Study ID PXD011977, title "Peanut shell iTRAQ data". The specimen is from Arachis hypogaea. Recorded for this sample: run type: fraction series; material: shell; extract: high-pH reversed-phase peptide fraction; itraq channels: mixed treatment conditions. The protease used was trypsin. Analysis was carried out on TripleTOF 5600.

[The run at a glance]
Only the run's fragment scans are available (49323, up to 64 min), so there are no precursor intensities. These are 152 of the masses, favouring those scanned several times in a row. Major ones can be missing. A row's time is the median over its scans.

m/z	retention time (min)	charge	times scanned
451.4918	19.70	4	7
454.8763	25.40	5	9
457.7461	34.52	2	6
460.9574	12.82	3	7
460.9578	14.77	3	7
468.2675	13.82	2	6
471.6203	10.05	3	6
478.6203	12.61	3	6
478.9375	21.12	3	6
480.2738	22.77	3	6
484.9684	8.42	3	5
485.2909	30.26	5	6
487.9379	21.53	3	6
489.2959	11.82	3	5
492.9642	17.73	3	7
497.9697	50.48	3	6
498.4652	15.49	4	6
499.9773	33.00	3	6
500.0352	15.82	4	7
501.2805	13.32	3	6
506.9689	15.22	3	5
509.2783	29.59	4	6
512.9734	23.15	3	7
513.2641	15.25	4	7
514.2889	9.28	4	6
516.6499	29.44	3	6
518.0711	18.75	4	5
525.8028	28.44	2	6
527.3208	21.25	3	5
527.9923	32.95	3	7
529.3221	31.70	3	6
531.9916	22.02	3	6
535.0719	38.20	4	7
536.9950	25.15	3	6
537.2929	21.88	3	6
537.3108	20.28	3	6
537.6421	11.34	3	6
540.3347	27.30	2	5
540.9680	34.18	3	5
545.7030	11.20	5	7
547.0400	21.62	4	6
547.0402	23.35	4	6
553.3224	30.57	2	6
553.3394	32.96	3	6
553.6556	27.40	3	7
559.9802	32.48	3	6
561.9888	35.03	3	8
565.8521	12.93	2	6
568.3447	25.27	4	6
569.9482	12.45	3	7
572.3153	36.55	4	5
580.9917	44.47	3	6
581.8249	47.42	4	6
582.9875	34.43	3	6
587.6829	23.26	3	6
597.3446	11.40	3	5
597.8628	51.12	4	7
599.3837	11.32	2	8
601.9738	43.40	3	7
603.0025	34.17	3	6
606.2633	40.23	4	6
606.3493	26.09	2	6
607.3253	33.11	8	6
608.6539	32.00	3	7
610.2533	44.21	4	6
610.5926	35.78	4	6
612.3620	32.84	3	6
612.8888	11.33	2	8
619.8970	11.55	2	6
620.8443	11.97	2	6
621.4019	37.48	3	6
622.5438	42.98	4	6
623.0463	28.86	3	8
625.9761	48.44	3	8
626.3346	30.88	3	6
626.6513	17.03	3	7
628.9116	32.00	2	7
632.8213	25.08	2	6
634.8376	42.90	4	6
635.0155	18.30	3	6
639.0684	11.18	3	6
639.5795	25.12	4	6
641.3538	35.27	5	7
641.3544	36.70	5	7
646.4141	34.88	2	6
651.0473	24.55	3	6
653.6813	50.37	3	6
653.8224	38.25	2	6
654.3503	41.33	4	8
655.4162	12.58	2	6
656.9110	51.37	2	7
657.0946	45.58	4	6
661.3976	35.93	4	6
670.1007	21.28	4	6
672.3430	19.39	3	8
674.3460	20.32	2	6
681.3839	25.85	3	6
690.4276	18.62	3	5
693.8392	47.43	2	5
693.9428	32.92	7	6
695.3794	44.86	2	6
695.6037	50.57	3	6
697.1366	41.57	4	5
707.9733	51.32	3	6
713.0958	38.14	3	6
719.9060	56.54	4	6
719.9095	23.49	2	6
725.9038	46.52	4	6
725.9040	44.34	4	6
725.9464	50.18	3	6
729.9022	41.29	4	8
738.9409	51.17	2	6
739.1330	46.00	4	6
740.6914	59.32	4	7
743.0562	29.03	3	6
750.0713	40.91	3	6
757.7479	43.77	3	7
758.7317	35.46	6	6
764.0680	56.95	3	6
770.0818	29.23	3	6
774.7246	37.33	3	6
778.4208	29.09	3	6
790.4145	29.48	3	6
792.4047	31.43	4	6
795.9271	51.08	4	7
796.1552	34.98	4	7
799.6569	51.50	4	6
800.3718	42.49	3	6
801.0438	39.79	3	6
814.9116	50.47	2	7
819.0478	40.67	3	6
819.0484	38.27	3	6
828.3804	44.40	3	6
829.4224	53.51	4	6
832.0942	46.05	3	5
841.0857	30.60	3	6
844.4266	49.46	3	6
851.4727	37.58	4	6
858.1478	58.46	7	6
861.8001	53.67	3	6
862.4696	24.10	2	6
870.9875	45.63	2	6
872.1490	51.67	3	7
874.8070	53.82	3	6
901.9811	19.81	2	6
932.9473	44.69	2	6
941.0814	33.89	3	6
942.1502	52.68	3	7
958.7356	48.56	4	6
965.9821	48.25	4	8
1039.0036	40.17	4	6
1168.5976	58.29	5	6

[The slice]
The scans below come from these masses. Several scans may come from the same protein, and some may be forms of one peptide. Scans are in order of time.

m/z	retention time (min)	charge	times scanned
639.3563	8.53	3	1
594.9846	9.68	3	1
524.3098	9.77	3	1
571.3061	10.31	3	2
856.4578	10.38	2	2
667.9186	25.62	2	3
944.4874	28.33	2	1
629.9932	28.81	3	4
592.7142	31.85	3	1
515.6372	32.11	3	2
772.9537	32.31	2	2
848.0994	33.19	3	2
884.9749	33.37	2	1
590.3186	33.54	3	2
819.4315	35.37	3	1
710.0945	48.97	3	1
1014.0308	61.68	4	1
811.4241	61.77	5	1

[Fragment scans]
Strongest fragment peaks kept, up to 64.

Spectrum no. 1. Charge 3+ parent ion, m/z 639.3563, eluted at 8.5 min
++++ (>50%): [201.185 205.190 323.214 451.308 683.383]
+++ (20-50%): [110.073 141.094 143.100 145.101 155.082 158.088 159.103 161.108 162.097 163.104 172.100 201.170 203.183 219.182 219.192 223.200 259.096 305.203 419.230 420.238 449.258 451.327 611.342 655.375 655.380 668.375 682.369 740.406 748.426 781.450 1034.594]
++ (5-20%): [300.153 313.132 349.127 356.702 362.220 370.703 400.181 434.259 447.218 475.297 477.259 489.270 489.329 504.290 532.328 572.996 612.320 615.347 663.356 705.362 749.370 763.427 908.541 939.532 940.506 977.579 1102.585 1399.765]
Possible identities: unassigned

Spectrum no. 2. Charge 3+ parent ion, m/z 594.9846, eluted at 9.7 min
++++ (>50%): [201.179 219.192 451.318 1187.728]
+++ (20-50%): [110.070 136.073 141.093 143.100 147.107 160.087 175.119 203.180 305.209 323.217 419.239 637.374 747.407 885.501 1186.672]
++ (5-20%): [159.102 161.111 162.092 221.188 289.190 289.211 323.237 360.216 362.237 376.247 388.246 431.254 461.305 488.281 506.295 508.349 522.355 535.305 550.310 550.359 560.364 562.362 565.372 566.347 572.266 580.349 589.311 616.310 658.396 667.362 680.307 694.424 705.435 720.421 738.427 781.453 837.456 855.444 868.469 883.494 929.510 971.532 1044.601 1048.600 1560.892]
Possible identities:
* [iTRAQ8plex]-TAFGSSYQEGK[iTRAQ8plex] - 0.30
From: 11-oxo-beta-amyrin 30-oxidase (Ahy_A03g017009, A0A445E4Y7), if the peptide is right
Annotation:
- 451.318: y1
- 637.374: y3
- 136.073: imm Y
- 589.311: prec-NH3+++
- 837.456: b6-H2O
- 855.444: b6
- 508.349: y2

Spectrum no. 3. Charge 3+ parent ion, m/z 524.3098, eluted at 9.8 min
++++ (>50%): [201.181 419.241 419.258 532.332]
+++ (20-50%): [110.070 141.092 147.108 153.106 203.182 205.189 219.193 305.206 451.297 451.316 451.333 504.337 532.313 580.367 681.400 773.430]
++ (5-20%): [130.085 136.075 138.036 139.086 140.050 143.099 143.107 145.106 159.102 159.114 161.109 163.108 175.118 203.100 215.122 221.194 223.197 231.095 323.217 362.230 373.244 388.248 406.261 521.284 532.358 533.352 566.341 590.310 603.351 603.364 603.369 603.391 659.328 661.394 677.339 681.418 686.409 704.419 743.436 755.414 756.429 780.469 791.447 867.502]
Possible identities:
* [iTRAQ8plex]-NIATSVTEK[iTRAQ8plex] - 0.99
From: Pentacotripeptide-repeat region of PRORP domain-containing protein (Ahy_B09g100236, A0A444XX80)
Annotation:
- 419.258: b1
- 532.332: b2
- 451.316: y1
- 681.400: y3
- 580.367: y2
- 773.430: b5-H2O
- 504.337: a2
- 603.369: b3
- 686.409: b4-H2O
- 791.447: b5
- 867.502: y5
- 780.469: y4
- 704.419: b4

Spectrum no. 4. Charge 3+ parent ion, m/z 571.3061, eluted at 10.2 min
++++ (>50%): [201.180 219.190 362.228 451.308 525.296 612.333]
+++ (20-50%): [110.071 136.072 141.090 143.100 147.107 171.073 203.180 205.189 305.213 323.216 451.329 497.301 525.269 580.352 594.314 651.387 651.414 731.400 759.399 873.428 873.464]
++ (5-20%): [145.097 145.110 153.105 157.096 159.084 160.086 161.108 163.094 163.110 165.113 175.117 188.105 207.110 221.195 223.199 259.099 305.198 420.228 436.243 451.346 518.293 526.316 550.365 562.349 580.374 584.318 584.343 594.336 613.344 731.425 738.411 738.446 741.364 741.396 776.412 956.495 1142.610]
Possible identities:
* [iTRAQ8plex]-GYSFNTSAEK[iTRAQ8plex] - 0.99
From: a variant or close relative of Actin (Ahy_A10g048551, A0A445B5F8)
Annotation:
- 362.228: b1
- 451.308: y1
- 612.333: b3
- 525.296: b2
- 497.301: a2
- 594.314: y8++
- 759.399: b4
- 305.213: tag ion
- 651.387: y3
- 580.352: y2
- 136.072: imm Y
- 731.400: a4
- 873.428: b5
- 741.396: b4-H2O
- 562.349: y2-H2O
- 738.411: y4
- 584.343: a3
- 956.495: b6-H2O

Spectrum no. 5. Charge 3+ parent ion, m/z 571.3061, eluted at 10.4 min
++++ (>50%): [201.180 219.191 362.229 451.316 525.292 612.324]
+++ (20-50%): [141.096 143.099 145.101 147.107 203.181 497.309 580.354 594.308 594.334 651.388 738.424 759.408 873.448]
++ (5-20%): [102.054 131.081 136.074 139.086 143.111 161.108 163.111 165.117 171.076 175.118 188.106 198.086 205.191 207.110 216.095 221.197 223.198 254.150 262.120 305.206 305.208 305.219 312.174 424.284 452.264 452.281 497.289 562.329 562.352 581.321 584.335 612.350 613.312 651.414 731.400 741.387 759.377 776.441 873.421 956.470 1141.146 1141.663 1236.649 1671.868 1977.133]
Same precursor as scan 4 and at about the same time. Shared peaks include that scan's b2, b3, b5, y1, y2, y3, y4 and y8++.
Possible identities:
* [iTRAQ8plex]-GYSFNTSAEK[iTRAQ8plex] - 0.99
From: a variant or close relative of Actin (Ahy_A10g048551, A0A445B5F8)
Annotation:
- 612.324: b3
- 451.316: y1
- 362.229: b1
- 525.292: b2
- 594.308: y8++
- 580.354: y2
- 873.448: b5
- 738.424: y4
- 651.388: y3
- 759.377: b4
- 731.400: a4
- 497.289: a2
- 136.074: imm Y
- 305.208: tag ion
- 198.086: int(NT-H2O)
- 584.335: a3
- 562.352: y2-H2O
- 956.470: b6-H2O
- 741.387: b4-H2O
- 102.054: imm E
- 216.095: int(NT)

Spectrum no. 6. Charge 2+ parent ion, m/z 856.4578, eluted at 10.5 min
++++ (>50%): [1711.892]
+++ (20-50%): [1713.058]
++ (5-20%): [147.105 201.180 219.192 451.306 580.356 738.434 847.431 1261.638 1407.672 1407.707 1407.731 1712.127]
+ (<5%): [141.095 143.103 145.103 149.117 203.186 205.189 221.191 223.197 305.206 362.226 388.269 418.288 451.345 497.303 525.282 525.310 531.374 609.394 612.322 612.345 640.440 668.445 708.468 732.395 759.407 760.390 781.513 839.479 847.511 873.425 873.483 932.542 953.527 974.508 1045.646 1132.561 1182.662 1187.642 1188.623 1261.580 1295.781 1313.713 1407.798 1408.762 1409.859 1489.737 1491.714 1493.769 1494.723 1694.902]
Same neutral mass as scan 4, at another charge and at about the same time. Recurring here: that scan's b3, b4, b5 and y2.
Possible identities:
* [iTRAQ8plex]-GYSFNTSAEK[iTRAQ8plex] - 0.90
From: a variant or close relative of Actin (Ahy_A10g048551, A0A445B5F8)
Annotation:
- 580.356: y2
- 738.434: y4
- 497.303: a2
- 612.322: b3
- 873.425: b5
- 1187.642: y8
- 953.527: y6
- 839.479: y5
- 1132.561: b8
- 759.407: b4
- 1261.580: b9

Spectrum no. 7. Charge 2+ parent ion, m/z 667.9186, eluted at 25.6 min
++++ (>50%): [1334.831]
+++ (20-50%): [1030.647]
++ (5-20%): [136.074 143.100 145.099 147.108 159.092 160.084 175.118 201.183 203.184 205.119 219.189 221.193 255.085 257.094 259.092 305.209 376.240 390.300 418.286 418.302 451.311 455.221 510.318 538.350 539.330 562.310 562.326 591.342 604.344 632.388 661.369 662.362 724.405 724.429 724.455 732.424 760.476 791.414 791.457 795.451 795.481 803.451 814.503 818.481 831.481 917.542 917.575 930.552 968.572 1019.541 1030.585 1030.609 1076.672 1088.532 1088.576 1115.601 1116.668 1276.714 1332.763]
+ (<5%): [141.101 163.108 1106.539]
Possible identities:
* [iTRAQ8plex]-LVSVTGVVTR - 0.90
From: DNA replication licensing factor MCM6 (Ahy_A04g020726, A0A445DIN1)
Annotation:
- 1334.831: prec
- 917.542: y9
- 418.302: b1
- 818.481: y8
- 175.118: y1
- 390.300: a1

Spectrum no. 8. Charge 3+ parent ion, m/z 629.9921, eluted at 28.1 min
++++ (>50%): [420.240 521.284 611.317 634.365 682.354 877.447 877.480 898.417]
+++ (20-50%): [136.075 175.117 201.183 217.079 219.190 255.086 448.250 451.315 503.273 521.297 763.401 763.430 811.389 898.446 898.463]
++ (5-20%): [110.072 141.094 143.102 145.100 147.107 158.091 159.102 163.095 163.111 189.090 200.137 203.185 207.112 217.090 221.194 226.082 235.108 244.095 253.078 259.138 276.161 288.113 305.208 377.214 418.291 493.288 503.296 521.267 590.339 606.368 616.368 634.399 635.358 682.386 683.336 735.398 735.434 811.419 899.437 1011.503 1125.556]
Possible identities:
* [iTRAQ8plex]-DTLENISEAYATTR - 0.99
From: Pentacotripeptide-repeat region of PRORP domain-containing protein (Ahy_B09g100236, A0A444XX80)
Annotation:
- 877.447: b5
- 898.417: y8
- 420.240: b1
- 682.354: y6
- 634.365: b3
- 521.284: b2
- 611.317: y5
- 763.401: b4
- 136.075: imm Y
- 448.250: y4
- 811.389: y7
- 175.117: y1
- 503.273: b2-H2O
- 217.079: int(SE)
- 377.214: y3
- 207.112: int(AY-CO)
- 616.368: b3-H2O
- 305.208: tag ion
- 493.288: a2
- 235.108: int(AY)
- 158.091: y1-NH3
- 259.138: y2-NH3
- 606.368: a3
- 276.161: y2
- 1125.556: y10
- 1011.503: y9

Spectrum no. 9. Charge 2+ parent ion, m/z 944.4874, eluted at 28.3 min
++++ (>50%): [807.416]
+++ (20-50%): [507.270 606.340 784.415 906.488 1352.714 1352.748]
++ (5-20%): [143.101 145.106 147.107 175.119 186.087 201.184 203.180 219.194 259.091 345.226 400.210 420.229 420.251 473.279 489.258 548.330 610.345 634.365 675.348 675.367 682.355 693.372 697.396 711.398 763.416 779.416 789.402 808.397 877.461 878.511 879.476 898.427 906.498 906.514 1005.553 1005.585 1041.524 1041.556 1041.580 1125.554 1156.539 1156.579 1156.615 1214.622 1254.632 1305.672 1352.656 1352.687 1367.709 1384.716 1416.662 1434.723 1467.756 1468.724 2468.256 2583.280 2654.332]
The same neutral mass as scan 8, in a different charge state and at about the same time. The peaks in common include scan 8's b3, b4, b5, y1, y6, y8 and y10.
Possible identities:
* [iTRAQ8plex]-DTLENISEAYATTR - 0.90
From: Pentacotripeptide-repeat region of PRORP domain-containing protein (Ahy_B09g100236, A0A444XX80)
Annotation:
- 175.119: y1
- 1468.724: y13
- 675.348: y12-H2O++
- 898.427: y8
- 634.365: b3
- 1125.554: y10
- 877.461: b5
- 763.416: b4
- 682.355: y6
Probably mixed in: [iTRAQ8plex]-SDVSNVVNADEFEYK[iTRAQ8plex]DPVDGSISSHQGIR, charge 4, m/z 943.98; its peaks: y3 345.226, b2 507.270, b3 606.340, y5 610.345, b4 693.372, b5 807.416, b6 906.488, b7 1005.553, y11 1156.579, y13 1352.687, y20 2583.280

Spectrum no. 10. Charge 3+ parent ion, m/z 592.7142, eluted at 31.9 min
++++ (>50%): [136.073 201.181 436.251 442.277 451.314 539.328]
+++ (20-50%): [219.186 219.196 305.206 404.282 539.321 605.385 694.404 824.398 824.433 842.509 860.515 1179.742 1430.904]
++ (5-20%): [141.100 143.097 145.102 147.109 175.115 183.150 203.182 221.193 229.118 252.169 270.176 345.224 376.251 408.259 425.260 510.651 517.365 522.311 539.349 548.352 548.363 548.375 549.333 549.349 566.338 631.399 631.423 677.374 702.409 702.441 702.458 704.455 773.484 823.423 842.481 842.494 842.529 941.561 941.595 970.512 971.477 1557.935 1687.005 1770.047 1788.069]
Possible identities:
* [iTRAQ8plex]-VINAASVIVGPK[iTRAQ8plex] - 0.99
From: NADH:ubiquinone oxidoreductase intermediate-associated protein 30 domain-containing protein (Ahy_B10g106561, A0A444XBU1)
Annotation:
- 451.314: y1
- 605.385: y3
- 404.282: b1
- 842.509: b6-H2O
- 860.515: b6
- 548.375: y2
- 631.399: b3
- 704.455: y4
- 517.365: b2
- 941.561: b7-H2O
- 702.441: b4
- 773.484: b5

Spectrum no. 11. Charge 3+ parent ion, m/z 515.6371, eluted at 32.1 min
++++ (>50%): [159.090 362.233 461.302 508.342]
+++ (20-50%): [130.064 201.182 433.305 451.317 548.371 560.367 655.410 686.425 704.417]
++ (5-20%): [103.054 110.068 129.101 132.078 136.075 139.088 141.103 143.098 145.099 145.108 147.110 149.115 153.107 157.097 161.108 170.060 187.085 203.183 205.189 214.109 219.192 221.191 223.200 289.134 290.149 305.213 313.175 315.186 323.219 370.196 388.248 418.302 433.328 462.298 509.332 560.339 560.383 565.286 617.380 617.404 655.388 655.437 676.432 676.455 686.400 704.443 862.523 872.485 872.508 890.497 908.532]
Possible identities:
* [iTRAQ8plex]-GVVGSWFGK[iTRAQ8plex] - 0.99
From: Pentacotripeptide-repeat region of PRORP domain-containing protein (Ahy_B09g100236, A0A444XX80)
Annotation:
- 159.090: imm W
- 508.342: y2
- 461.302: b2
- 362.233: b1
- 451.317: y1
- 433.305: a2
- 704.417: b5
- 655.410: y3
- 686.425: b5-H2O
- 560.367: b3
- 617.404: b4
- 305.213: tag ion
- 890.497: b6
- 676.432: a5
- 872.485: b6-H2O
- 157.097: int(VG)
- 129.101: int(VG-CO)

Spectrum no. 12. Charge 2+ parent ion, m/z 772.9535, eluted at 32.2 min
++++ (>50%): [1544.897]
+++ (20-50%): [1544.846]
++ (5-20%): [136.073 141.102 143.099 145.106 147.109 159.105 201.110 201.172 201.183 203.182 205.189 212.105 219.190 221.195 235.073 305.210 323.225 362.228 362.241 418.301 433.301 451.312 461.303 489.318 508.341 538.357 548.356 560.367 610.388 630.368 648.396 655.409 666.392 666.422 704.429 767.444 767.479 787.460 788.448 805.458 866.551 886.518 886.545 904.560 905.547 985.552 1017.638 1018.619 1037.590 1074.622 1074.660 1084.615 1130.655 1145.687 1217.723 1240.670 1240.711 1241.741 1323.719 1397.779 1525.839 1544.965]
Same neutral mass as scan 11, in a different charge state and at about the same time. Shared peaks include scan 11's b1, b2, b3, b5, y1, y2 and y3.
Possible identities:
* [iTRAQ8plex]-GVVGSWFGK[iTRAQ8plex] - 0.99
From: Pentacotripeptide-repeat region of PRORP domain-containing protein (Ahy_B09g100236, A0A444XX80)
Annotation:
- 508.341: y2
- 451.312: y1
- 461.303: b2
- 985.552: y6
- 1084.615: y7
- 362.228: b1
- 704.429: b5
- 560.367: b3
- 1037.590: b7
- 433.301: a2
- 655.409: y3

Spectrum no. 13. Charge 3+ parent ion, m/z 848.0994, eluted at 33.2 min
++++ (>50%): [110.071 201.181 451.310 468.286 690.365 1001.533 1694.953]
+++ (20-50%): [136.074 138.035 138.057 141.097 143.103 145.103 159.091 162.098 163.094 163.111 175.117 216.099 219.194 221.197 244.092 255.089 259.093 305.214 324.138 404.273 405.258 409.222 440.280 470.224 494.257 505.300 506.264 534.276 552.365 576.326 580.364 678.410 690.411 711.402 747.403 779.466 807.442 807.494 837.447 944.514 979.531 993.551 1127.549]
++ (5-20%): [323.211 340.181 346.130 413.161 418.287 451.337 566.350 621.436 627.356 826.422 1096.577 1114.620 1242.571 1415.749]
Possible identities:
* [iTRAQ8plex]-YPIEHGIVSN[Deamidated]WDDMEK[iTRAQ8plex] - 0.90
* [iTRAQ8plex]-YPIEHGIVSNWDDMEK[iTRAQ8plex] with an M+1 precursor - 0.10
From: Actin (Ahy_A10g048551, A0A445B5F8)
Annotation for the first candidate:
- 1001.533: b6
- 110.071: imm H
- 451.310: y1
- 305.214: tag ion
- 136.074: imm Y
- 944.514: b5
- 440.280: a1
- 711.402: y3
- 159.091: imm W
- 580.364: y2
- 678.410: b3
- 807.442: b4
- 1127.549: y6
- 1114.620: b7
- 1415.749: b10
- 826.422: y4
- 1242.571: y7

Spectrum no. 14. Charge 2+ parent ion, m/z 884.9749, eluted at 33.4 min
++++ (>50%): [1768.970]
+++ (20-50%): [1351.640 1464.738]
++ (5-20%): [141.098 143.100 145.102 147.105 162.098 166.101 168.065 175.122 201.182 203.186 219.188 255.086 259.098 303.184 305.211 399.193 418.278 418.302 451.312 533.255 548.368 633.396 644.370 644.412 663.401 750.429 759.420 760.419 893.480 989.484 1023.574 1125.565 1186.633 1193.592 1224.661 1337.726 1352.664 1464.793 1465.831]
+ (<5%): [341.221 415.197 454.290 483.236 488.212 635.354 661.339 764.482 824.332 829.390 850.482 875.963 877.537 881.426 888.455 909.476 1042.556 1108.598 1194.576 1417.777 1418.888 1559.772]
Possible identities:
* [iTRAQ8plex]-IGTGFTEDVLEQR - 0.99
From: DNA ligase (Ahy_B03g068584, A0A445AAD1)
Annotation:
- 1351.640: y12
- 418.302: b1
- 1125.565: b8
- 644.370: y5
- 548.368: a3
- 303.184: y2
- 1193.592: y10
- 175.122: y1
- 759.420: y6
- 633.396: b4
- 1337.726: b10
- 1224.661: b9
- 989.484: y8
- 415.197: y3-NH3
- 888.455: y7
- 875.963: prec-H2O++

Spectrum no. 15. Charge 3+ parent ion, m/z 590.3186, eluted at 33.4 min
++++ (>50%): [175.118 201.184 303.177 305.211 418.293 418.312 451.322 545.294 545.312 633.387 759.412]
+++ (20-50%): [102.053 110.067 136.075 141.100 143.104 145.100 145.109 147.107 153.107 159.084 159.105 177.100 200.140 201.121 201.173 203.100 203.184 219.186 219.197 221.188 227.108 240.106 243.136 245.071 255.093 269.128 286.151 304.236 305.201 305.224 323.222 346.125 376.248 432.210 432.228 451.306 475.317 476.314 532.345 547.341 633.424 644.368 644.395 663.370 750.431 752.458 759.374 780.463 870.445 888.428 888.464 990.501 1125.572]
Same neutral mass as scan 14, at another charge and at about the same time. Shared peaks include scan 14's b1, b4, b8, y1, y2, y5 and y6.
Possible identities:
* [iTRAQ8plex]-IGTGFTEDVLEQR - 0.99
From: DNA ligase (Ahy_B03g068584, A0A445AAD1)
Annotation:
- 633.387: b4
- 545.312: y4
- 303.177: y2
- 418.293: b1
- 759.412: y6
- 175.118: y1
- 305.211: tag ion
- 346.125: int(TED)
- 780.463: b5
- 432.228: y3
- 644.368: y5
- 475.317: b2
- 1125.572: b8
- 888.428: y7
- 752.458: a5
- 286.151: y2-NH3
- 870.445: y7-H2O

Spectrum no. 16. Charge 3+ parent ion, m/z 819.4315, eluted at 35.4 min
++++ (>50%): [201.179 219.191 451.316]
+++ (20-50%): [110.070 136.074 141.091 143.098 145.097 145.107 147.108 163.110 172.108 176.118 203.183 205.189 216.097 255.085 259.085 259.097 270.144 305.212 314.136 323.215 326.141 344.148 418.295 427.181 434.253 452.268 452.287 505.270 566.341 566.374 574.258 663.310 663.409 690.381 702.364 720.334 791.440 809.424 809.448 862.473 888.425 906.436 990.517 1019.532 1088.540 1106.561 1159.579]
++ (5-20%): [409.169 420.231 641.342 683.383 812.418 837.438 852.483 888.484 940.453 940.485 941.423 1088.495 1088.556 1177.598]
Possible identities:
* [iTRAQ8plex]-NEDGVSLSALNLMNQDK[iTRAQ8plex] - 0.90
From: caffeate O-methyltransferase (Ahy_A10g048910, A0A445B683)
Annotation:
- 451.316: y1
- 1019.532: b7
- 720.334: b4
- 566.341: y2
- 888.425: b6-H2O
- 1106.561: b8
- 305.212: tag ion
- 906.436: b6
- 1159.579: b9-H2O
- 1177.598: b9
- 1088.556: b8-H2O
- 888.484: y14-H2O++

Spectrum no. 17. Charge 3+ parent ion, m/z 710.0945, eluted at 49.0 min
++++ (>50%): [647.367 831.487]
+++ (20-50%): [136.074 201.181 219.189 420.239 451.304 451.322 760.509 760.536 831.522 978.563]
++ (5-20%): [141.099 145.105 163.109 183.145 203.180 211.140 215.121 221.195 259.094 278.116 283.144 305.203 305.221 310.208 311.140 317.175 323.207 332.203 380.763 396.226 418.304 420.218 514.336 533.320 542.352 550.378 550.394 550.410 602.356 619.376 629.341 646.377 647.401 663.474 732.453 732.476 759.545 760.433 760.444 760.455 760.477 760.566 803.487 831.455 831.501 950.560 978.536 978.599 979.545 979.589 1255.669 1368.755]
Possible identities:
* [iTRAQ8plex]-DINIAFYNLPIVK[iTRAQ8plex] - 0.99
From: DNA replication licensing factor MCM6 (Ahy_A04g020726, A0A445DIN1)
Annotation:
- 647.367: b3
- 831.487: b5
- 136.074: imm Y
- 420.239: b1
- 451.322: y1
- 760.536: y4
- 978.563: b6
- 760.455: b4
- 550.394: y2
- 663.474: y3
- 533.320: b2
- 1255.669: b8
- 278.116: int(YN)
- 1368.755: b9
- 619.376: a3
- 380.763: y4++
- 283.144: int(FY-CO)
- 311.140: int(FY)
- 950.560: a6

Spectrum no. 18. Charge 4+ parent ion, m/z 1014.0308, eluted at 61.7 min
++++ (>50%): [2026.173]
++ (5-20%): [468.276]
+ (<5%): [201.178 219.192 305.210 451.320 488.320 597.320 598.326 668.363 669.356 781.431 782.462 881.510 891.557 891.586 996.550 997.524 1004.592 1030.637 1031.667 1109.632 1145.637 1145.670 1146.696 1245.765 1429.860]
Possible identities:
* [Acetyl]-GSSGETQITPTVVSDEEANLFGMQLASASVLPMVLK[iTRAQ8plex] - 0.60
From: a variant or close relative of caffeate O-methyltransferase (Ahy_A10g048910, A0A445B683), if the peptide is right
Annotation:
- 891.557: y5
- 451.320: y1

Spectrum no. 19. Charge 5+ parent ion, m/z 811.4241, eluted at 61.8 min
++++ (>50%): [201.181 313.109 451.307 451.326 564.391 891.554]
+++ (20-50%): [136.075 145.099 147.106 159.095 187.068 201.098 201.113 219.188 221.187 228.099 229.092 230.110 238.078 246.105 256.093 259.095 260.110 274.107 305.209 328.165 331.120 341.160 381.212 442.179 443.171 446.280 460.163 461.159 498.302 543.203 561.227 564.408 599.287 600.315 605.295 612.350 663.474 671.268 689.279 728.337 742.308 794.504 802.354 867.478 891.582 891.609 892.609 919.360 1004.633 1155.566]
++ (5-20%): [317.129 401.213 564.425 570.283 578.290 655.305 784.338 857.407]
Possible identities:
* [Acetyl]-GSSGETQITPTVVSDEEANLFGMQLASASVLPMVLK[iTRAQ8plex] - 0.90
From: a variant or close relative of caffeate O-methyltransferase (Ahy_A10g048910, A0A445B683)
Annotation:
- 891.554: y5
- 451.326: y1
- 313.109: b4-H2O
- 564.408: y2
- 256.093: b3-H2O
- 794.504: y4
- 305.209: tag ion
- 274.107: b3
- 663.474: y3
- 230.110: int(ASA)
- 187.068: b2
- 328.165: int(PMV)
- 543.203: b6-H2O
- 446.280: y5++
- 802.354: b8
- 246.105: a3
- 689.279: b7
- 460.163: b5
- 671.268: b7-H2O
- 1004.633: y6
- 331.120: b4
- 784.338: b8-H2O

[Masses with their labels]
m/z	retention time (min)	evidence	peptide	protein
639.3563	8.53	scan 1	no label	-
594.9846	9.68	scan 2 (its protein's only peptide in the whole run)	[iTRAQ8plex]-TAFGSSYQEGK[iTRAQ8plex] (only a guess)	11-oxo-beta-amyrin 30-oxidase (A0A445E4Y7), if the peptide is right (rests on one peptide)
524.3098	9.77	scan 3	[iTRAQ8plex]-NIATSVTEK[iTRAQ8plex]	Pentacotripeptide-repeat region of PRORP domain-containing protein (A0A444XX80)
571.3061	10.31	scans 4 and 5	[iTRAQ8plex]-GYSFNTSAEK[iTRAQ8plex]	a variant or close relative of Actin (A0A445B5F8)
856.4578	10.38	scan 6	[iTRAQ8plex]-GYSFNTSAEK[iTRAQ8plex]	a variant or close relative of Actin (A0A445B5F8)
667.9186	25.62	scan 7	[iTRAQ8plex]-LVSVTGVVTR	DNA replication licensing factor MCM6 (A0A445DIN1)
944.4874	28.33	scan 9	[iTRAQ8plex]-DTLENISEAYATTR	Pentacotripeptide-repeat region of PRORP domain-containing protein (A0A444XX80)
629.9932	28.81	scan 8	[iTRAQ8plex]-DTLENISEAYATTR	Pentacotripeptide-repeat region of PRORP domain-containing protein (A0A444XX80)
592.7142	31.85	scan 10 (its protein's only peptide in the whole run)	[iTRAQ8plex]-VINAASVIVGPK[iTRAQ8plex]	NADH:ubiquinone oxidoreductase intermediate-associated protein 30 domain-containing protein (A0A444XBU1) (rests on one peptide)
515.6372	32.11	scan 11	[iTRAQ8plex]-GVVGSWFGK[iTRAQ8plex]	Pentacotripeptide-repeat region of PRORP domain-containing protein (A0A444XX80)
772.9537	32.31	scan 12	[iTRAQ8plex]-GVVGSWFGK[iTRAQ8plex]	Pentacotripeptide-repeat region of PRORP domain-containing protein (A0A444XX80)
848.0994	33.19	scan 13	[iTRAQ8plex]-YPIEHGIVSN[Deamidated]WDDMEK[iTRAQ8plex]	Actin (A0A445B5F8)
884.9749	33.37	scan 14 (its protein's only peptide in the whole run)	[iTRAQ8plex]-IGTGFTEDVLEQR	DNA ligase (A0A445AAD1) (rests on one peptide)
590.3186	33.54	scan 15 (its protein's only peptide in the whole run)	[iTRAQ8plex]-IGTGFTEDVLEQR	DNA ligase (A0A445AAD1) (rests on one peptide)
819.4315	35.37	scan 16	[iTRAQ8plex]-NEDGVSLSALNLMNQDK[iTRAQ8plex]	caffeate O-methyltransferase (A0A445B683)
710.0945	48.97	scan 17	[iTRAQ8plex]-DINIAFYNLPIVK[iTRAQ8plex]	DNA replication licensing factor MCM6 (A0A445DIN1)
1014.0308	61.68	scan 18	[Acetyl]-GSSGETQITPTVVSDEEANLFGMQLASASVLPMVLK[iTRAQ8plex] (uncertain)	a variant or close relative of caffeate O-methyltransferase (A0A445B683), if the peptide is right
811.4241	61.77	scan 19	[Acetyl]-GSSGETQITPTVVSDEEANLFGMQLASASVLPMVLK[iTRAQ8plex]	a variant or close relative of caffeate O-methyltransferase (A0A445B683)

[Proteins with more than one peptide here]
- Scans 3, 8, 9, 11 and 12: 3 peptides of Pentacotripeptide-repeat region of PRORP domain-containing protein (Ahy_B09g100236, A0A444XX80). These scans cover residues 177-190, 499-507 and 627-635 of its 1148 residues.
- Scans 4, 5, 6 and 13: 2 peptides of Actin (Ahy_A10g048551, A0A445B5F8) or of its close relatives.
- Scans 7 and 17: 2 peptides of DNA replication licensing factor MCM6 (Ahy_A04g020726, A0A445DIN1). These scans cover residues 105-117 and 130-139 of its 870 residues.
- Scans 16 and 19: 2 peptides of caffeate O-methyltransferase (Ahy_A10g048910, A0A445B683) or of its close relatives. Scan 18 may belong here too.